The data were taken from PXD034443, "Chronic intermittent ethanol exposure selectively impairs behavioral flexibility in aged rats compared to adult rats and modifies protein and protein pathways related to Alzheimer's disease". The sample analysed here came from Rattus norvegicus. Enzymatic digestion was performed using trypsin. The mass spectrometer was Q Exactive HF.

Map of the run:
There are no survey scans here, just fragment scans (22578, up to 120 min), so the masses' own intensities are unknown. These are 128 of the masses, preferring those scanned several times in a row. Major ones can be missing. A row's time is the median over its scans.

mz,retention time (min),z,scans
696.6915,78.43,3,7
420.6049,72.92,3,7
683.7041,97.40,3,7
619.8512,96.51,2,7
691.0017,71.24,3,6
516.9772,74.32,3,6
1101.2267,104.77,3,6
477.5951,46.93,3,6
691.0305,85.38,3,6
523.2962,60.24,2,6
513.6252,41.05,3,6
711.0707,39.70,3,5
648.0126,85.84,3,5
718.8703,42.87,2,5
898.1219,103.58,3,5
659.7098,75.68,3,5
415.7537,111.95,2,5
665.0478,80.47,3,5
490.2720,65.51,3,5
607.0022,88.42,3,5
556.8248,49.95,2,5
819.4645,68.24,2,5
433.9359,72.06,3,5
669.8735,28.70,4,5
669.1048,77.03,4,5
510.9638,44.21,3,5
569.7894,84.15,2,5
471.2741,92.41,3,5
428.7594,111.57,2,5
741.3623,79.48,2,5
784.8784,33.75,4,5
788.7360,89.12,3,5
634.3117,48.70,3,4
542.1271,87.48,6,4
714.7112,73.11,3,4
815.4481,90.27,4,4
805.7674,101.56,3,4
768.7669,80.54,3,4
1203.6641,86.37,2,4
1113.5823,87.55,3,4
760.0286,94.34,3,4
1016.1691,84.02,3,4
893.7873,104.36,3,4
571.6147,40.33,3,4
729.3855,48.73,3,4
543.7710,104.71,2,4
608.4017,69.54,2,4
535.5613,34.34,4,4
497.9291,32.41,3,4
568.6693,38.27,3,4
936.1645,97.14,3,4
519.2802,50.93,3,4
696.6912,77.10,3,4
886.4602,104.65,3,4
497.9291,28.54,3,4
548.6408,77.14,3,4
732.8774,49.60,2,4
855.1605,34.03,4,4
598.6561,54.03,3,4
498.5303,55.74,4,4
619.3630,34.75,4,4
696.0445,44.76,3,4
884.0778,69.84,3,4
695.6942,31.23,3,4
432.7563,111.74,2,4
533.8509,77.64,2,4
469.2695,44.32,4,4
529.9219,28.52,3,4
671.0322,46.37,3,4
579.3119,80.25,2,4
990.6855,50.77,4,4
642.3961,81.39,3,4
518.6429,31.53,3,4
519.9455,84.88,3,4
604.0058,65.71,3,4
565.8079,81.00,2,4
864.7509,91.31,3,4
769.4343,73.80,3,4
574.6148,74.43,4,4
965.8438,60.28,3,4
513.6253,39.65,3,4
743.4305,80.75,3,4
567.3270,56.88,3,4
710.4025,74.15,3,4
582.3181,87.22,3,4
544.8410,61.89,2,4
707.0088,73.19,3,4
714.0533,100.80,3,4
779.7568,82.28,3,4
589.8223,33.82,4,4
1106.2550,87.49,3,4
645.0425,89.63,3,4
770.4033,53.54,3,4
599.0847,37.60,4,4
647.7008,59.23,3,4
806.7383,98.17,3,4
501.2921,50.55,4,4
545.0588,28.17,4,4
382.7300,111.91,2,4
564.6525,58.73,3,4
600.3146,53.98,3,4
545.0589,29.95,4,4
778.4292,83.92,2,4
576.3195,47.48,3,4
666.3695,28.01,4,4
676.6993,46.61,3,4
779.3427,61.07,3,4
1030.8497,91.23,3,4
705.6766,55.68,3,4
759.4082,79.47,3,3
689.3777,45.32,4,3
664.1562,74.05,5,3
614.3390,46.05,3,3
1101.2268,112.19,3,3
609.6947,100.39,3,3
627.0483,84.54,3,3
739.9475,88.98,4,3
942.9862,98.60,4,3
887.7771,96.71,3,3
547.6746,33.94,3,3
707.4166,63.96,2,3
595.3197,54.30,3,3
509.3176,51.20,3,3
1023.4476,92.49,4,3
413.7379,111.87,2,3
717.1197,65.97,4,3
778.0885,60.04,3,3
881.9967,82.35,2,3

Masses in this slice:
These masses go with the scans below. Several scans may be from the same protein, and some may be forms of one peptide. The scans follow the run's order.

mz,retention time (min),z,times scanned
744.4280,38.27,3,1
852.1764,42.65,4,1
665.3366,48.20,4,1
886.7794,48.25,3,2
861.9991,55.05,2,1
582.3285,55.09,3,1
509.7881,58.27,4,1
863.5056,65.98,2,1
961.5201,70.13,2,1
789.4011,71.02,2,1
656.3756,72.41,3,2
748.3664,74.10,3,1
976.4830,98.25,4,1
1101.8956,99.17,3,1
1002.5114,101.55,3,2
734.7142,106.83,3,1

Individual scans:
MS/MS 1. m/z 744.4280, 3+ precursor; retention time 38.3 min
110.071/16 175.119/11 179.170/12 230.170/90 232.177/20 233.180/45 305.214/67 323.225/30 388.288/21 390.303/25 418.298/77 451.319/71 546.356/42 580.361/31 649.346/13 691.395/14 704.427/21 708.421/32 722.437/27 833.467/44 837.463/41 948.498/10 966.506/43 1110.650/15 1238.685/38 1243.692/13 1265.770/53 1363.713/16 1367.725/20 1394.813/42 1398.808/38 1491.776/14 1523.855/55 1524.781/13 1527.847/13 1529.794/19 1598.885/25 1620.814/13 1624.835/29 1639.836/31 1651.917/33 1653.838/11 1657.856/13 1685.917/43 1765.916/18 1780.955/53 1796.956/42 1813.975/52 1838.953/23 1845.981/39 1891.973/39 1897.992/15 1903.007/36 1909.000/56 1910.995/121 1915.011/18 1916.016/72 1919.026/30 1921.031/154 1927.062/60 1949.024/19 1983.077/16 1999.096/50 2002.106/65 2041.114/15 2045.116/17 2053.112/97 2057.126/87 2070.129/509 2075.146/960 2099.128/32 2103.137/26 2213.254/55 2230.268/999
Candidates, best first:
* (tmtpro)-LQSAEK(tmtpro)EEQEK(tmtpro), probability 99%
Source protein: Synaptotagmin-1 (Syt1, P21707)
Fragment annotation: 451.319 y1 | 580.361 y2 | 708.421 y3 | 837.463 y4 | 966.506 y5 | 1398.808 y6 | 1527.847 y7 | 1598.885 y8 | 1685.917 y9 | 1813.975 y10 | 418.298 b1 | 546.356 b2 | 704.427 b4 | 833.467 b5 | 1265.770 b6 | 1394.813 b7 | 1523.855 b8 | 1651.917 b9 | 1780.955 b10 | 691.395 y3-NH3 | 948.498 y5-H2O | 1796.956 y10-NH3 | 390.303 a1 | 305.214 tag ion

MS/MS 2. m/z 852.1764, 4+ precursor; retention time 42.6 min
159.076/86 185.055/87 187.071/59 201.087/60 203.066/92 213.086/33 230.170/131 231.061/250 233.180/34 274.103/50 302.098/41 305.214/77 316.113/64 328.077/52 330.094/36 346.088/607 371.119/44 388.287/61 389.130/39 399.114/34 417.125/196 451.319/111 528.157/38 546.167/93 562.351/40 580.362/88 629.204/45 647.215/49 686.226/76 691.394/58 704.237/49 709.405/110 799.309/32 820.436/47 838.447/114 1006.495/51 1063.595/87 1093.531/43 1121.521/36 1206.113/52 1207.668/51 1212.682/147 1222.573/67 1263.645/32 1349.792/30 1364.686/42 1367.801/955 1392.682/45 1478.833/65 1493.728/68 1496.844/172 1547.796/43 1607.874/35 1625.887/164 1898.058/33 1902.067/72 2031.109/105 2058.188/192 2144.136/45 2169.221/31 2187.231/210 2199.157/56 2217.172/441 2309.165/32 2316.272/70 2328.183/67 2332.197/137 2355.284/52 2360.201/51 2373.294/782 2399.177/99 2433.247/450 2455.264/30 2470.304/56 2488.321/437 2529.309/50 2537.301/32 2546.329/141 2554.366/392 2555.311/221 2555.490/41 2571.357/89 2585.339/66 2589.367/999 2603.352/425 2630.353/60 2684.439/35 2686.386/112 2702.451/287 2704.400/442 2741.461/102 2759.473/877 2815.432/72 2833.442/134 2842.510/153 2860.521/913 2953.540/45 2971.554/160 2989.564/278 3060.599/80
Candidates, best first:
* DDDAETGLTDGEEK(tmtpro)EEPK(tmtpro)EEEK(tmtpro), probability 99%
Source protein: Synaptotagmin-1 (Syt1, P21707)
Fragment annotation: 451.319 y1 | 580.362 y2 | 709.405 y3 | 838.447 y4 | 1367.801 y6 | 1496.844 y7 | 1625.887 y8 | 2058.188 y9 | 2187.231 y10 | 2316.272 y11 | 2373.294 y12 | 2488.321 y13 | 2589.367 y14 | 2702.451 y15 | 2759.473 y16 | 2860.521 y17 | 2989.564 y18 | 3060.599 y19 | 231.061 b2 | 346.088 b3 | 417.125 b4 | 546.167 b5 | 647.215 b6 | 704.237 b7 | 562.351 y2-H2O | 691.394 y3-H2O | 820.436 y4-H2O | 1349.792 y6-H2O | 1478.833 y7-H2O | 1607.874 y8-H2O | 2169.221 y10-H2O | 2355.284 y12-H2O | 2470.304 y13-H2O | 2571.357 y14-H2O | 2684.439 y15-H2O | 2741.461 y16-H2O | 2842.510 y17-H2O | 2971.554 y18-H2O | 328.077 b3-H2O | 399.114 b4-H2O | 528.157 b5-H2O | 629.204 b6-H2O | 686.226 b7-H2O | 799.309 b8-H2O | 203.066 a2 | 389.130 a4 | 159.076 int(TG) | 187.071 int(DA) | 201.087 int(AE) | 274.103 int(TDG) | 302.098 int(DDA) | 316.113 int(DAE) | 305.214 tag ion

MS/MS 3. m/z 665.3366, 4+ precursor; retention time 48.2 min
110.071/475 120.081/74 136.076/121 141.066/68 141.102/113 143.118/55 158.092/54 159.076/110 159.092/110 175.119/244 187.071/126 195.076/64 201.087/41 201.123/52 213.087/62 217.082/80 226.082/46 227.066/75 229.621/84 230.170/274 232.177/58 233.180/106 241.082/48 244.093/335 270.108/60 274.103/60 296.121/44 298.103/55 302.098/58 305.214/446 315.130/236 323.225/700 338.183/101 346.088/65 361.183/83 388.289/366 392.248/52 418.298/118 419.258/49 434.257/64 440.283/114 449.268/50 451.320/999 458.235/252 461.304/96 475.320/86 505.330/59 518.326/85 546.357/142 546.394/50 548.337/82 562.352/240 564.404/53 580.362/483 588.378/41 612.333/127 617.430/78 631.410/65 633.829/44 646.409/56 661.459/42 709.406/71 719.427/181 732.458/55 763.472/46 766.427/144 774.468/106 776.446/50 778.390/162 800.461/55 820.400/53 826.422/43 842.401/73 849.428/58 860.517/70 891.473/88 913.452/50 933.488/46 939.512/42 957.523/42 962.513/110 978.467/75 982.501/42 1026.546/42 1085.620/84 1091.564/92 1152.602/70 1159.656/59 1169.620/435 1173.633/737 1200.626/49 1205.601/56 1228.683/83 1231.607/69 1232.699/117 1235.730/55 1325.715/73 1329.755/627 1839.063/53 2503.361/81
Candidates, best first:
* DQALK(tmtpro)DDDAETGLTDGEEK(tmtpro), probability 99%
Source protein: Synaptotagmin-1 (Syt1, P21707)
Fragment annotation: 451.320 y1 | 580.362 y2 | 709.406 y3 | 766.427 y4 | 982.501 y6 | 1152.602 y8 | 842.401 y13^2 | 244.093 b2 | 315.130 b3 | 860.517 b5 | 1205.601 b8 | 562.352 y2-H2O | 226.082 b2-H2O | 227.066 b2-NH3 | 298.103 b3-NH3 | 274.103 int(TDG) | 302.098 int(DDA) | 346.088 int(DDD) | 617.430 int(ALK(tmtpro)) | 732.458 int(ALK(tmtpro)D) | 776.446 int(LK(tmtpro)DD) | 778.390 int(K(tmtpro)DDD) | 305.214 tag ion

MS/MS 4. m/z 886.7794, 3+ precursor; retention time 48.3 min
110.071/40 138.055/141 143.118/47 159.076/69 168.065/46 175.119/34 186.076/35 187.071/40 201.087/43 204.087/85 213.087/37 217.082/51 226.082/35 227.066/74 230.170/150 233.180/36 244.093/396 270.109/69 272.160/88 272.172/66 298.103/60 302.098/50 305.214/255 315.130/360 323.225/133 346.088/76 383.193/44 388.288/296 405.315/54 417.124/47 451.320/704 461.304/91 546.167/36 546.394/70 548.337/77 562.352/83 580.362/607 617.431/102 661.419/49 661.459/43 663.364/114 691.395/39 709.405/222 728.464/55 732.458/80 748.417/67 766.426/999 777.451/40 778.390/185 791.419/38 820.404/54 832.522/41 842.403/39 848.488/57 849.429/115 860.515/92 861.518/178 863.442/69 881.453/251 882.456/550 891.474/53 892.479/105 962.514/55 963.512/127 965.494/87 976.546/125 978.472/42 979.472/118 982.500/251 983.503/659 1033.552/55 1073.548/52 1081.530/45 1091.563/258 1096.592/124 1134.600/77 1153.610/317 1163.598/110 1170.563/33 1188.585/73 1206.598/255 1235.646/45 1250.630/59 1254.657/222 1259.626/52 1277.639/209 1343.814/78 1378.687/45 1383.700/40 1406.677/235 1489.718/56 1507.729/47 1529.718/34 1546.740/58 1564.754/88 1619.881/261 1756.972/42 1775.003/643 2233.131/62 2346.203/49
The same neutral mass as scan 3, at another charge and at about the same time. Shared peaks include scan 3's b3, b5, y1, y2, y3, y4, y6 and y13^2.
Candidates, best first:
* DQALK(tmtpro)DDDAETGLTDGEEK(tmtpro), probability 99%
Source protein: Synaptotagmin-1 (Syt1, P21707)
Fragment annotation: 451.320 y1 | 580.362 y2 | 709.405 y3 | 766.426 y4 | 881.453 y5 | 982.500 y6 | 842.403 y13^2 | 244.093 b2 | 315.130 b3 | 860.515 b5 | 562.352 y2-H2O | 691.395 y3-H2O | 748.417 y4-H2O | 863.442 y5-H2O | 1134.600 y8-H2O | 1235.646 y9-H2O | 1163.598 y16-H2O^2 | 226.082 b2-H2O | 227.066 b2-NH3 | 298.103 b3-NH3 | 1073.548 b7-NH3 | 832.522 a5 | 272.160 int(TGL) | 302.098 int(DDA) | 346.088 int(DDD) | 417.124 int(DDDA) | 617.431 int(ALK(tmtpro)) | 661.419 int(LK(tmtpro)D) | 663.364 int(K(tmtpro)DD) | 732.458 int(ALK(tmtpro)D) | 778.390 int(K(tmtpro)DDD) | 305.214 tag ion

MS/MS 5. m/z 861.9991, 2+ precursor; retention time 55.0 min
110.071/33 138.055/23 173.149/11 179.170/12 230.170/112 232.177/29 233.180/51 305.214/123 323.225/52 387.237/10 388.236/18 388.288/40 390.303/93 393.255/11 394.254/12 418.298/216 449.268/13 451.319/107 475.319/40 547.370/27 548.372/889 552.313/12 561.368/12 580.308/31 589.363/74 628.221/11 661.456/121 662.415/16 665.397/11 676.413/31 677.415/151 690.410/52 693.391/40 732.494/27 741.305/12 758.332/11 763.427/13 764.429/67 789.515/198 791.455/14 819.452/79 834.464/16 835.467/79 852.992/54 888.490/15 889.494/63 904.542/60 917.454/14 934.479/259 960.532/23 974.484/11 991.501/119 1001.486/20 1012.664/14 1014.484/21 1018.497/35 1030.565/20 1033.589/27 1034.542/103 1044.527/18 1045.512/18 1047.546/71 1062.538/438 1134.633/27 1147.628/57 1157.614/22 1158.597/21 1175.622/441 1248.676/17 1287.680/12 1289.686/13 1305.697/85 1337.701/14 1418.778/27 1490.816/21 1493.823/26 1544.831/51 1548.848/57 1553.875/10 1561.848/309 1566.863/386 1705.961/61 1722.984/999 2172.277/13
Candidates, best first:
* (tmtpro)-IGNTEDGALPK(tmtpro), probability 99%
Source protein: (E3-independent) E2 ubiquitin-conjugating enzyme (Ube2o, A0A8I6A0W6)
Fragment annotation: 451.319 y1 | 548.372 y2 | 661.456 y3 | 732.494 y4 | 789.515 y5 | 904.542 y6 | 1033.589 y7 | 1134.633 y8 | 1248.676 y9 | 1305.697 y10 | 418.298 b1 | 475.319 b2 | 589.363 b3 | 690.410 b4 | 819.452 b5 | 934.479 b6 | 991.501 b7 | 1062.538 b8 | 1175.622 b9 | 1287.680 y10-H2O | 917.454 b6-NH3 | 1044.527 b8-H2O | 1045.512 b8-NH3 | 1157.614 b9-H2O | 1158.597 b9-NH3 | 390.303 a1 | 561.368 a3 | 662.415 a4 | 791.455 a5 | 1034.542 a8 | 1147.628 a9 | 852.992 parent-H2O^2 | 1722.984 parent | 305.214 tag ion

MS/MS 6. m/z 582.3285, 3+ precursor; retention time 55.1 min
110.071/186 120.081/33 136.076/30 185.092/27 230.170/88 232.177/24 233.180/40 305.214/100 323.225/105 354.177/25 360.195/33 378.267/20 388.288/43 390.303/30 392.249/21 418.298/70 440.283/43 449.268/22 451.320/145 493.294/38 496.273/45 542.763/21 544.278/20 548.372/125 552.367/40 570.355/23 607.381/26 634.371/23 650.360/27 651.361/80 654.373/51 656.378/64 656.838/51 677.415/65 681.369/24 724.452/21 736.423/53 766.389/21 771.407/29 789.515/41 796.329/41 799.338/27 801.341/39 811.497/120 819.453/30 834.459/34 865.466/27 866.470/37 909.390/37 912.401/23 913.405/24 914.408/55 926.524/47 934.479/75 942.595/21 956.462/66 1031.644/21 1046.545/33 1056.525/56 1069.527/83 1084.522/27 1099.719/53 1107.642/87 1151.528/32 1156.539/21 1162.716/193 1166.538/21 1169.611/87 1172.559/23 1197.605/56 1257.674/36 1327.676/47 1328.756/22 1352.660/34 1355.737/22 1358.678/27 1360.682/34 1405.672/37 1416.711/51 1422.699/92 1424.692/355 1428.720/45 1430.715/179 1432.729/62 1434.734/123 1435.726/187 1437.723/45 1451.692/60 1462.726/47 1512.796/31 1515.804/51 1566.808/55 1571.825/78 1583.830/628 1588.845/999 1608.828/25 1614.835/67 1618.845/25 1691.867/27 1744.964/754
Candidates, best first:
* (tmtpro)-IGNTEDGALPK(tmtpro) plus a sodium ion in place of a proton (+21.982 Da), site not determined, probability 40%
* anything else, probability 60%
Source protein: (E3-independent) E2 ubiquitin-conjugating enzyme (Ube2o, A0A8I6A0W6), if the peptide is right
Fragment annotation: 451.320 y1 | 548.372 y2 | 789.515 y5 | 926.524 y6 | 1327.676 y10 | 418.298 b1 | 819.453 b5 | 956.462 b6 | 1084.522 b8 | 1197.605 b9 | 390.303 a1 | 1056.525 a8 | 1169.611 a9 | 1744.964 parent | 305.214 tag ion

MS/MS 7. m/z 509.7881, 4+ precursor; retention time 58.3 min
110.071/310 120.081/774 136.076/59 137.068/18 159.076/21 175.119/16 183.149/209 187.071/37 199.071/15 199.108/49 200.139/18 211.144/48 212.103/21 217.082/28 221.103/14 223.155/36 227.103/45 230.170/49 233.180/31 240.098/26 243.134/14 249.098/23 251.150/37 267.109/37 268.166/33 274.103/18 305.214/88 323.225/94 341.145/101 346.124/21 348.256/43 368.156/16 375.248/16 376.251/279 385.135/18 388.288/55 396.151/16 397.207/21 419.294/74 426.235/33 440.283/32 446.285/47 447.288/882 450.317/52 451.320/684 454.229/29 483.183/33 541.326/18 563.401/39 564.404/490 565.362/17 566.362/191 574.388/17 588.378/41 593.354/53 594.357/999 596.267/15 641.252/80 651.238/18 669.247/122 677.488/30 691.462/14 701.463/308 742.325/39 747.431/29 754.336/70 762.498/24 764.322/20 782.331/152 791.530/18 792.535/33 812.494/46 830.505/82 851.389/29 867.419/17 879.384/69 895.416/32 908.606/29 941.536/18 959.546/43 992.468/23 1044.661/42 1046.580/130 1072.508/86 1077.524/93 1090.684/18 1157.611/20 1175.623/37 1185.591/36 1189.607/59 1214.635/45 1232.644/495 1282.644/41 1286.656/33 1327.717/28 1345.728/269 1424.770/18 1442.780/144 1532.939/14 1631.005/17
Candidates, best first:
* (tmtpro)-AAFPLGESEEHIK(tmtpro), probability 99%
Source protein: Embigin (Emb, O88775)
Fragment annotation: 451.320 y1 | 564.404 y2 | 701.463 y3 | 830.505 y4 | 959.546 y5 | 1046.580 y6 | 1175.623 y7 | 1232.644 y8 | 1345.728 y9 | 1442.780 y10 | 376.251 b1 | 447.288 b2 | 594.357 b3 | 812.494 y4-H2O | 941.536 y5-H2O | 1157.611 y7-H2O | 1214.635 y8-H2O | 1327.717 y9-H2O | 1424.770 y10-H2O | 348.256 a1 | 419.294 a2 | 566.362 a3 | 159.076 int(GE-CO) | 183.149 int(PL-CO) | 187.071 int(GE) | 199.071 int(ES-H2O) | 211.144 int(PL) | 217.082 int(ES) | 223.155 int(HI-CO) | 249.098 int(EH-H2O) | 251.150 int(HI) | 267.109 int(EH) | 268.166 int(PLG) | 274.103 int(GES) | 346.124 int(ESE) | 396.151 int(EEH) | 397.207 int(PLGE) | 483.183 int(SEEH) | 110.071 imm(H) | 120.081 imm(F) | 305.214 tag ion

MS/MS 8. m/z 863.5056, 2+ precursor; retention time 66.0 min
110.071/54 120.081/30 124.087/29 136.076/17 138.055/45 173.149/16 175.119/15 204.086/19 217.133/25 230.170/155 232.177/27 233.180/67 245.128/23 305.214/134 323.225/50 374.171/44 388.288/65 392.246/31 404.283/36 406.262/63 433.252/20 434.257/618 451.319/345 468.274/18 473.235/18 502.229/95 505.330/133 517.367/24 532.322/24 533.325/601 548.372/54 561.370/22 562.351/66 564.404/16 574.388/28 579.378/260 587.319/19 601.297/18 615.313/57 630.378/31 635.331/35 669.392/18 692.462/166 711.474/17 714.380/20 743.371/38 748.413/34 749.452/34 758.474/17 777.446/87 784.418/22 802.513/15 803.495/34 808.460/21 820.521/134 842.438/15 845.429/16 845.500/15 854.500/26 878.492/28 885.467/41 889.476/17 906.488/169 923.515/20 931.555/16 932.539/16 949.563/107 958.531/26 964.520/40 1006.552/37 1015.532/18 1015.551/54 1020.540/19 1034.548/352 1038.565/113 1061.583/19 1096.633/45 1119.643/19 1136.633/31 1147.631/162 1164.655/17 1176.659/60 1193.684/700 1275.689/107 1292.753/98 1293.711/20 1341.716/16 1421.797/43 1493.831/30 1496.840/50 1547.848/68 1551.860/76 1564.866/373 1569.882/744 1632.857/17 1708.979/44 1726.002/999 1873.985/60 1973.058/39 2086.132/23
Candidates, best first:
* (tmtpro)-EVPFEQIQK(tmtpro), probability 99%
Source protein: Synaptotagmin-1 (Syt1, P21707)
Fragment annotation: 451.319 y1 | 579.378 y2 | 692.462 y3 | 820.521 y4 | 949.563 y5 | 1096.633 y6 | 1193.684 y7 | 1292.753 y8 | 434.257 b1 | 533.325 b2 | 630.378 b3 | 777.446 b4 | 906.488 b5 | 1034.548 b6 | 1147.631 b7 | 1275.689 b8 | 561.370 y2-H2O | 562.351 y2-NH3 | 802.513 y4-H2O | 803.495 y4-NH3 | 931.555 y5-H2O | 932.539 y5-NH3 | 1176.659 y7-NH3 | 406.262 a1 | 505.330 a2 | 749.452 a4 | 878.492 a5 | 1006.552 a6 | 1119.643 a7 | 854.500 parent-H2O^2 | 1726.002 parent | 217.133 int(PF-CO) | 245.128 int(PF) | 374.171 int(PFE) | 502.229 int(PFEQ) | 615.313 int(PFEQI) | 743.371 int(PFEQIQ) | 120.081 imm(F) | 305.214 tag ion

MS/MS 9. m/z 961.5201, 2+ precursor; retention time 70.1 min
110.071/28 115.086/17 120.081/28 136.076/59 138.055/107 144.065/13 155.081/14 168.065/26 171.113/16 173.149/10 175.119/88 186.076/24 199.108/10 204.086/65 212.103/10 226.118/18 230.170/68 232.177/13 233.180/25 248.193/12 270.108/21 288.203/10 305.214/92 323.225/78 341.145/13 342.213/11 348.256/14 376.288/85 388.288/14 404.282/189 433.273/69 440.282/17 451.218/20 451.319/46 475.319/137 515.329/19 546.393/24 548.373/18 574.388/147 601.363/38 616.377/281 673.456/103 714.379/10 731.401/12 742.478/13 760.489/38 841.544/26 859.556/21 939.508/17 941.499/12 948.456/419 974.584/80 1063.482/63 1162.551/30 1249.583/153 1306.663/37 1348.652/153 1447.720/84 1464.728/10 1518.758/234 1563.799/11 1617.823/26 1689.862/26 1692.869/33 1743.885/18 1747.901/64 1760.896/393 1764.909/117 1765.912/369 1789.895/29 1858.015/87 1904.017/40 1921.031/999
Candidates, best first:
* (tmtpro)-VAVVSVDGC(cam)DTGVALR, probability 99%
Source protein: Cadherin EGF LAG seven-pass G-type receptor 2 (Celsr2, Q9QYP2)
Fragment annotation: 175.119 y1 | 288.203 y2 | 515.329 y5 | 616.377 y6 | 731.401 y7 | 948.456 y9 | 1063.482 y10 | 1162.551 y11 | 1249.583 y12 | 1348.652 y13 | 1447.720 y14 | 1518.758 y15 | 404.282 b1 | 475.319 b2 | 574.388 b3 | 673.456 b4 | 760.489 b5 | 859.556 b6 | 974.584 b7 | 1306.663 b10 | 1464.728 b12 | 1563.799 b13 | 342.213 y3-NH3 | 714.379 y7-NH3 | 742.478 b5-H2O | 841.544 b6-H2O | 376.288 a1 | 546.393 a3 | 171.113 int(AV) | 305.214 tag ion

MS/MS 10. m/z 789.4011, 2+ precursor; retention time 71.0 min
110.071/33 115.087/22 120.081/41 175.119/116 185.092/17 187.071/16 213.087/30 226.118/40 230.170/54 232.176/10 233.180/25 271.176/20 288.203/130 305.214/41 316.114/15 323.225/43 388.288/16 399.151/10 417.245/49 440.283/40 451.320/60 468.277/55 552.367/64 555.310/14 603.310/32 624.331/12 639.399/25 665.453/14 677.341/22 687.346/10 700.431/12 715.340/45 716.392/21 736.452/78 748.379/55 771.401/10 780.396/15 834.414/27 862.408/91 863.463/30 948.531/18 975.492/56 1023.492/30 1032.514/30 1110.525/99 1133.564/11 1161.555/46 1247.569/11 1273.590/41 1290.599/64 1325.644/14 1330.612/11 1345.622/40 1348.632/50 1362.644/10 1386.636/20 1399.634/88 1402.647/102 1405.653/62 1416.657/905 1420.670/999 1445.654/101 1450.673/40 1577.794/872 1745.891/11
Candidates, best first:
* (tmtpro)-YSC(cam)FLGEELR, probability 99%
Source protein: Embigin (Emb, O88775)
Fragment annotation: 175.119 y1 | 288.203 y2 | 417.245 y3 | 603.310 y5 | 716.392 y6 | 863.463 y7 | 1023.492 y8 | 1110.525 y9 | 468.277 b1 | 555.310 b2 | 715.340 b3 | 862.408 b4 | 975.492 b5 | 1032.514 b6 | 1161.555 b7 | 1290.599 b8 | 271.176 y2-NH3 | 440.283 a1 | 687.346 a3 | 834.414 a4 | 1133.564 a7 | 780.396 parent-H2O^2 | 1577.794 parent | 120.081 imm(F) | 305.214 tag ion

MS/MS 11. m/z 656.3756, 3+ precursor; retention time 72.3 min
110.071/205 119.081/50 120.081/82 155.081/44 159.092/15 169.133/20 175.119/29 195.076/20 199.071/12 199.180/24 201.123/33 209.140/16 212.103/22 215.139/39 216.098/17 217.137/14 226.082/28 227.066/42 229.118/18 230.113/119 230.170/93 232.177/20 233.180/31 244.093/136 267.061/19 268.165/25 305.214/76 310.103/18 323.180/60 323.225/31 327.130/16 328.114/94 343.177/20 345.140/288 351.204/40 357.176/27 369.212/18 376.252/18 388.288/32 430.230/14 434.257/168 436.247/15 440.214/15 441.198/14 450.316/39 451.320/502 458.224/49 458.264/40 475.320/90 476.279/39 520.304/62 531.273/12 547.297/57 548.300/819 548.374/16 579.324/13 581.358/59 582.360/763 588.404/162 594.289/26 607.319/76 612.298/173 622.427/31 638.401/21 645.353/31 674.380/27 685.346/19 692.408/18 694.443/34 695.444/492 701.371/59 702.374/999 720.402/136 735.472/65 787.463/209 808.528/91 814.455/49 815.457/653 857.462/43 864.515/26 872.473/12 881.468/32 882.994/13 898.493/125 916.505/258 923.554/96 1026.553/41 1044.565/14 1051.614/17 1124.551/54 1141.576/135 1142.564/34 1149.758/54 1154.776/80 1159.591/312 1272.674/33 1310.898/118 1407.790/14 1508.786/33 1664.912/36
Candidates, best first:
* (tmtpro)-ENPGLTQDIIMK(tmtpro), probability 99%
Source protein: Programmed cell death protein 10 (Pdcd10, Q6NX65)
Fragment annotation: 451.320 y1 | 582.360 y2 | 695.444 y3 | 808.528 y4 | 923.554 y5 | 1051.614 y6 | 434.257 b1 | 548.300 b2 | 645.353 b3 | 702.374 b4 | 815.457 b5 | 916.505 b6 | 1044.565 b7 | 1159.591 b8 | 1272.674 b9 | 531.273 b2-NH3 | 685.346 b4-NH3 | 898.493 b6-H2O | 1026.553 b7-H2O | 1141.576 b8-H2O | 1142.564 b8-NH3 | 520.304 a2 | 674.380 a4 | 787.463 a5 | 155.081 int(PG) | 201.123 int(DI-CO) | 212.103 int(NP) | 215.139 int(LT) | 216.098 int(QD-CO) | 229.118 int(DI) | 230.113 int(TQ) | 244.093 int(QD) | 268.165 int(PGL) | 327.130 int(TQD-H2O) | 345.140 int(TQD) | 357.176 int(QDI) | 369.212 int(PGLT) | 458.224 int(LTQD) | 612.298 int(PGLTQD) | 305.214 tag ion

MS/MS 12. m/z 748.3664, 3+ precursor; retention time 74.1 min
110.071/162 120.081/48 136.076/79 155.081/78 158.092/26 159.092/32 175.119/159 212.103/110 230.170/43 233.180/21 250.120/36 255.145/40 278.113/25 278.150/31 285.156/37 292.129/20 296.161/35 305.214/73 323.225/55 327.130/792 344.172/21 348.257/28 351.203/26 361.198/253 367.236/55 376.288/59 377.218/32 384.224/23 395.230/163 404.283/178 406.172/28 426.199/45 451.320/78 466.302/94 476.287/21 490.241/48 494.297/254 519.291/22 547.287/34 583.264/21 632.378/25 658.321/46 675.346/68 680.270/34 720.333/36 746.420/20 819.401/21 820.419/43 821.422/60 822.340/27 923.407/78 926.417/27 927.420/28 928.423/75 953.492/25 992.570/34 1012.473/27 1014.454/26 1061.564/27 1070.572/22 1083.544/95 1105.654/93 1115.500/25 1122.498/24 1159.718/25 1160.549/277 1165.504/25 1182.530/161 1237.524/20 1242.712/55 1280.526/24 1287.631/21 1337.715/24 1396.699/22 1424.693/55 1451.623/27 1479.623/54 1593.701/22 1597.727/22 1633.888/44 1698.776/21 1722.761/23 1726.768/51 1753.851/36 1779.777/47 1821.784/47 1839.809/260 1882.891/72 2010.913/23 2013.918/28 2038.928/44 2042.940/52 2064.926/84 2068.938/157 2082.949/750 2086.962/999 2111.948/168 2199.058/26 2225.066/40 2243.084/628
Candidates, best first:
* (tmtpro)-VPMNTVDFGHVTEEWR plus a sodium ion in place of a proton (+21.982 Da), site not determined, probability 90%
Source protein: Synaptotagmin-1 (Syt1, P21707)
Fragment annotation: 175.119 y1 | 361.198 y2 | 490.241 y3 | 720.333 y5 | 819.401 y6 | 1160.549 y9 | 1839.809 y15 | 404.283 b1 | 632.378 b3 | 746.420 b4 | 1083.544 b7 | 1287.631 b9 | 1424.693 b10 | 1753.851 b13 | 1882.891 b14 | 158.092 y1-NH3 | 344.172 y2-NH3 | 1280.526 y10-NH3 | 1593.701 y13-H2O | 1821.784 y15-H2O | 376.288 a1 | 1396.699 a10 | 2243.084 parent | 680.270 int(PMNTVD(na)) | 110.071 imm(H) | 120.081 imm(F) | 159.092 imm(W) | 305.214 tag ion

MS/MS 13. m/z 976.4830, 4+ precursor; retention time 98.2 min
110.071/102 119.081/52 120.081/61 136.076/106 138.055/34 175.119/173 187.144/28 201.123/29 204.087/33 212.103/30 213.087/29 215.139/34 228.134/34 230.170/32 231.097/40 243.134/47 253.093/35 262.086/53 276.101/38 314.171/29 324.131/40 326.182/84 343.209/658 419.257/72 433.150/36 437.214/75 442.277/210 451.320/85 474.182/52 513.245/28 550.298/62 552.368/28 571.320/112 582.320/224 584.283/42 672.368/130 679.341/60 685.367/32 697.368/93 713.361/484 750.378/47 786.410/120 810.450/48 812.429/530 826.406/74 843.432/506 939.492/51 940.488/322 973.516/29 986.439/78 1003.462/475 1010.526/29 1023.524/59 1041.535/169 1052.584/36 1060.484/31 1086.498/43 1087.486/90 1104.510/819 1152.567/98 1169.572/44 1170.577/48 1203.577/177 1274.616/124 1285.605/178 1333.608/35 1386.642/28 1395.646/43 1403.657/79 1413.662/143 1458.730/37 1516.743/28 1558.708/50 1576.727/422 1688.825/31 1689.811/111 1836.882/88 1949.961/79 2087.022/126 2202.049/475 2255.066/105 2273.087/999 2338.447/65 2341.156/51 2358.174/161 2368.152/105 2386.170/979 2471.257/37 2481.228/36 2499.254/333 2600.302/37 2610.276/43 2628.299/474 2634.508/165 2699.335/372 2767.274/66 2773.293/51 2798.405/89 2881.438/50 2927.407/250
Candidates, best first:
* (tmtpro)-NYMVQTEDQYIFIHDALLEAVTC(cam)GNTEVPAR selected as M+1, probability 99%
Source protein: protein-tyrosine-phosphatase (Ptprd, A0ABK0LD14)
Fragment annotation: 175.119 y1 | 343.209 y3 | 442.277 y4 | 571.320 y5 | 672.368 y6 | 786.410 y7 | 843.432 y8 | 1003.462 y9 | 1104.510 y10 | 1203.577 y11 | 1274.616 y12 | 1403.657 y13 | 1516.743 y14 | 419.257 b1 | 582.320 b2 | 713.361 b3 | 812.429 b4 | 940.488 b5 | 1041.535 b6 | 1170.577 b7 | 1285.605 b8 | 1413.662 b9 | 1576.727 b10 | 1689.811 b11 | 1836.882 b12 | 1949.961 b13 | 2087.022 b14 | 2202.049 b15 | 2273.087 b16 | 2386.170 b17 | 2499.254 b18 | 2628.299 b19 | 2699.335 b20 | 2798.405 b21 | 326.182 y3-NH3 | 826.406 y8-NH3 | 986.439 y9-NH3 | 1086.498 y10-H2O | 1087.486 y10-NH3 | 1386.642 y13-NH3 | 2471.257 y22-H2O | 2600.302 y23-NH3 | 1023.524 b6-H2O | 1152.567 b7-H2O | 1395.646 b9-H2O | 1558.708 b10-H2O | 2255.066 b16-H2O | 2368.152 b17-H2O | 2481.228 b18-H2O | 2610.276 b19-H2O | 2881.438 b22-H2O | 685.367 a3 | 2358.174 a17 | 201.123 int(VT) | 213.087 int(TE-H2O) | 215.139 int(LE-CO) | 228.134 int(VQ) | 231.097 int(TE) | 243.134 int(LE) | 253.093 int(HD) | 262.086 int(TC(cam)) | 314.171 int(LEA) | 324.131 int(HDA) | 433.150 int(TC(cam)GN) | 437.214 int(IHDA) | 474.182 int(QTED) | 513.245 int(FIHD) | 110.071 imm(H) | 120.081 imm(F) | 136.076 imm(Y)

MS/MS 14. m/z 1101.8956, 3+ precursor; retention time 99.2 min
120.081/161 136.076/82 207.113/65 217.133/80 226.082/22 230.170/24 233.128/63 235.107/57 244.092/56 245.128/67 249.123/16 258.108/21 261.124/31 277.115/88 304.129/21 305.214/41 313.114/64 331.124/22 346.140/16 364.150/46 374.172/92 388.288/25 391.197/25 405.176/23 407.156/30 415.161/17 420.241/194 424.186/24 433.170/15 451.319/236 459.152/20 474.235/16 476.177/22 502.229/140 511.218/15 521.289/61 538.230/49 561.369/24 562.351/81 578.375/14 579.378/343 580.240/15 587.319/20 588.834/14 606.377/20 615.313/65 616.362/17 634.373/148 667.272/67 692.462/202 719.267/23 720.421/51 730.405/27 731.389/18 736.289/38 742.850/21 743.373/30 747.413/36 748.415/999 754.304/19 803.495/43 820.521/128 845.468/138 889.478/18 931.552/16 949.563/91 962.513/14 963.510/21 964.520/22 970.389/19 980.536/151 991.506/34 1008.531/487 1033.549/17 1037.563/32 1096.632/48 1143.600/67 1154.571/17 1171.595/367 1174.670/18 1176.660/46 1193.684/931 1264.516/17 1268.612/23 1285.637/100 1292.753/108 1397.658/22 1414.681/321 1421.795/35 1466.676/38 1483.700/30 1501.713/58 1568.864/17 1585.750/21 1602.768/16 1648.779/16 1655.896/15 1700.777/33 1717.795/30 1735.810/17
Compared with scan 8, this peptide measures about 1577.67 Da heavier. The peaks in common include that scan's y1, y2, y3, y4, y5, y6, y7 and y8.
Candidates, best first:
* (tmtpro)-N(deam)TLNPYYNESFSFEVPFEQIQK(tmtpro), probability 99%
Source protein: Synaptotagmin-1 (Syt1, P21707)
Fragment annotation: 451.319 y1 | 579.378 y2 | 692.462 y3 | 820.521 y4 | 949.563 y5 | 1096.632 y6 | 1193.684 y7 | 1292.753 y8 | 1421.795 y9 | 1568.864 y10 | 1655.896 y11 | 420.241 b1 | 521.289 b2 | 634.373 b3 | 748.415 b4 | 845.468 b5 | 1008.531 b6 | 1171.595 b7 | 1285.637 b8 | 1414.681 b9 | 1501.713 b10 | 1648.779 b11 | 1735.810 b12 | 561.369 y2-H2O | 562.351 y2-NH3 | 803.495 y4-NH3 | 931.552 y5-H2O | 1176.660 y7-NH3 | 588.834 y7-NH3^2 | 616.362 b3-H2O | 730.405 b4-H2O | 731.389 b4-NH3 | 991.506 b6-NH3 | 1154.571 b7-NH3 | 1268.612 b8-NH3 | 1397.658 b9-NH3 | 1483.700 b10-H2O | 1717.795 b12-H2O | 606.377 a3 | 720.421 a4 | 980.536 a6 | 1143.600 a7 | 207.113 int(SF-CO) | 217.133 int(PF-CO) | 226.082 int(NE-H2O) | 233.128 int(PY-CO) | 235.107 int(SF) | 244.092 int(NE) | 245.128 int(PF) | 258.108 int(EQ) | 261.124 int(PY) | 313.114 int(NES-H2O) | 331.124 int(NES) | 346.140 int(ESF-H2O) | 364.150 int(ESF) | 374.172 int(PFE) | 405.176 int(FEQ) | 407.156 int(YNE) | 424.186 int(PYY) | 502.229 int(PFEQ) | 511.218 int(FSFE) | 538.230 int(NPYY) | 615.313 int(PFEQI) | 667.272 int(PYYNE) | 743.373 int(PFEQIQ) | 754.304 int(PYYNES) | 120.081 imm(F) | 136.076 imm(Y) | 305.214 tag ion

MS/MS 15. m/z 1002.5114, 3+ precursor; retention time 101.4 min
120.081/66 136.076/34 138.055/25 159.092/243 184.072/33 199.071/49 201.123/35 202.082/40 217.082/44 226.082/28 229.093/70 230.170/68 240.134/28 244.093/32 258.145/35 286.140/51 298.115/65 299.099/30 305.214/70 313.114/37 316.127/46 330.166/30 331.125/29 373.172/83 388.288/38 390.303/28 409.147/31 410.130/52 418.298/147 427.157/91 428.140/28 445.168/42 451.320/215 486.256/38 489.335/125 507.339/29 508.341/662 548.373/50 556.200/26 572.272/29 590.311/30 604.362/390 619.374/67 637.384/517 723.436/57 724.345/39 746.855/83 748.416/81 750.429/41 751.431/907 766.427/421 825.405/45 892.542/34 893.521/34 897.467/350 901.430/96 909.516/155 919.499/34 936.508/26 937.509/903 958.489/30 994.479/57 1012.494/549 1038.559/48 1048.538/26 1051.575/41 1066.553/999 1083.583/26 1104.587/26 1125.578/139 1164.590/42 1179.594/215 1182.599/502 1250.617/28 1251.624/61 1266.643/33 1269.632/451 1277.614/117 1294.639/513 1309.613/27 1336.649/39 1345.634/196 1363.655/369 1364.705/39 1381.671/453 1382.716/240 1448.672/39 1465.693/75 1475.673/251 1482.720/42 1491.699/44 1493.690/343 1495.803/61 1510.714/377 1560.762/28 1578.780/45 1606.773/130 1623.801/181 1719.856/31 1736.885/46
Candidates, best first:
* (tmtpro)-LADFWENNSEILSGLDMEEGK(tmtpro), probability 99%
Source protein: Transport and golgi organization 2 homolog (Tango2, A0A8I6G5G3)
Fragment annotation: 451.320 y1 | 508.341 y2 | 637.384 y3 | 766.427 y4 | 897.467 y5 | 1012.494 y6 | 1125.578 y7 | 1182.599 y8 | 1269.632 y9 | 1382.716 y10 | 1495.803 y11 | 418.298 b1 | 489.335 b2 | 604.362 b3 | 751.431 b4 | 937.509 b5 | 1066.553 b6 | 1294.639 b8 | 1381.671 b9 | 1510.714 b10 | 1623.801 b11 | 1736.885 b12 | 619.374 y3-H2O | 748.416 y4-H2O | 994.479 y6-H2O | 1164.590 y8-H2O | 1251.624 y9-H2O | 1364.705 y10-H2O | 919.499 b5-H2O | 1048.538 b6-H2O | 1277.614 b8-NH3 | 1363.655 b9-H2O | 1493.690 b10-NH3 | 1606.773 b11-NH3 | 1719.856 b12-NH3 | 390.303 a1 | 723.436 a4 | 909.516 a5 | 1038.559 a6 | 1266.643 a8 | 1482.720 a10 | 184.072 int(NS-H2O) | 199.071 int(SE-H2O) | 201.123 int(LS) | 202.082 int(NS) | 217.082 int(SE) | 226.082 int(EN-H2O) | 229.093 int(NN) | 240.134 int(LSG-H2O) | 244.093 int(EN) | 258.145 int(LSG) | 286.140 int(GLD) | 313.114 int(NSE-H2O) | 316.127 int(WE) | 330.166 int(SEI) | 331.125 int(NSE) | 373.172 int(SGLD) | 445.168 int(ENNS) | 120.081 imm(F) | 159.092 imm(W) | 305.214 tag ion

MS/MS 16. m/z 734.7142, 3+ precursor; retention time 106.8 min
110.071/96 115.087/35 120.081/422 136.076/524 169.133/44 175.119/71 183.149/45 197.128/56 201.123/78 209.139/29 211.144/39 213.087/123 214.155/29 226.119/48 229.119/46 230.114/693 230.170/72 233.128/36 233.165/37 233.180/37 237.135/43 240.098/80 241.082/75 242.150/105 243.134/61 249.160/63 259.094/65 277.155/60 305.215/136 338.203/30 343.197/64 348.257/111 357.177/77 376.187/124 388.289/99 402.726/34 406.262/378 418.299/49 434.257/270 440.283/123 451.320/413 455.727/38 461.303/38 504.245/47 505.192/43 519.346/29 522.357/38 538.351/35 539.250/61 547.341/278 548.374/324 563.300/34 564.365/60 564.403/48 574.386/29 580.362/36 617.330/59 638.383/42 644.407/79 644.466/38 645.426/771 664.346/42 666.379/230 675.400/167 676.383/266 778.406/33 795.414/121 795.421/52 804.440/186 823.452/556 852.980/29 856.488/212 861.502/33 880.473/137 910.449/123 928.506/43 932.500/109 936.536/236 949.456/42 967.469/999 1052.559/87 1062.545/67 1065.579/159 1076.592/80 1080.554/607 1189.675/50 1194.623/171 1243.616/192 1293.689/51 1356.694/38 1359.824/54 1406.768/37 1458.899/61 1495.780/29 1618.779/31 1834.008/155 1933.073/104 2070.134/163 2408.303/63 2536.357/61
Candidates, best first:
* (tmtpro)-TPYEDGLYLFDIQLPN, probability 99%
Source protein: (E3-independent) E2 ubiquitin-conjugating enzyme (Ube2o, A0A8I6A0W6)
Fragment annotation: 230.114 y2 | 343.197 y3 | 406.262 b1 | 666.379 b3 | 795.421 b4 | 910.449 b5 | 967.469 b6 | 1080.554 b7 | 1243.616 b8 | 1356.694 b9 | 213.087 y2-NH3 | 949.456 b6-H2O | 1062.545 b7-H2O | 638.383 a3 | 1052.559 a7 | 357.177 int(DIQ) | 376.187 int(LFD) | 504.245 int(FDIQ) | 505.192 int(PYED) | 539.250 int(YLFD) | 120.081 imm(F) | 136.076 imm(Y) | 305.215 tag ion

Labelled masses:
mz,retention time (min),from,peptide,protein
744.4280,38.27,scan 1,(tmtpro)-LQSAEK(tmtpro)EEQEK(tmtpro),Syt1
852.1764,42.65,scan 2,DDDAETGLTDGEEK(tmtpro)EEPK(tmtpro)EEEK(tmtpro),Syt1
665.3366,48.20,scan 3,DQALK(tmtpro)DDDAETGLTDGEEK(tmtpro),Syt1
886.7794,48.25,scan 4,DQALK(tmtpro)DDDAETGLTDGEEK(tmtpro),Syt1
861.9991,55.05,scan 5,(tmtpro)-IGNTEDGALPK(tmtpro),Ube2o
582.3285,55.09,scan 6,(tmtpro)-IGNTEDGALPK(tmtpro) with a sodium ion in place of a proton (+21.982 Da) (unlocalised) (only a guess),"Ube2o, if the peptide is right"
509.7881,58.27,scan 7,(tmtpro)-AAFPLGESEEHIK(tmtpro),Emb
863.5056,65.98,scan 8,(tmtpro)-EVPFEQIQK(tmtpro),Syt1
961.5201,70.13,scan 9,(tmtpro)-VAVVSVDGC(cam)DTGVALR,Celsr2
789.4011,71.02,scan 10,(tmtpro)-YSC(cam)FLGEELR,Emb
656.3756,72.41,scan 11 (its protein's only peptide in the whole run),(tmtpro)-ENPGLTQDIIMK(tmtpro),Pdcd10 (rests on one peptide)
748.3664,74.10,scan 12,(tmtpro)-VPMNTVDFGHVTEEWR with a sodium ion in place of a proton (+21.982 Da); the site is not settled,Syt1
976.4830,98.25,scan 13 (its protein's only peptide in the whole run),(tmtpro)-NYMVQTEDQYIFIHDALLEAVTC(cam)GNTEVPAR selected as M+1,Ptprd (rests on one peptide)
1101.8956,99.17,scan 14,(tmtpro)-N(deam)TLNPYYNESFSFEVPFEQIQK(tmtpro),Syt1
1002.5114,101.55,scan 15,(tmtpro)-LADFWENNSEILSGLDMEEGK(tmtpro),Tango2
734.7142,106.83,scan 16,(tmtpro)-TPYEDGLYLFDIQLPN,Ube2o

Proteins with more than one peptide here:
- Scans 1, 2, 3, 4, 8, 12 and 14: 6 peptides of Synaptotagmin-1 (Syt1, P21707). These scans cover residues 115-141, 245-260, 262-272 and 333-354 of its 421 residues.
- Scans 5 and 16: 2 peptides of (E3-independent) E2 ubiquitin-conjugating enzyme (Ube2o, A0A8I6A0W6). These scans cover residues 660-670 and 995-1010 of its 1291 residues. Scan 6 may belong here too.
- Scans 7 and 10: 2 peptides of Embigin (Emb, O88775). These scans cover residues 142-151 and 240-252 of its 328 residues.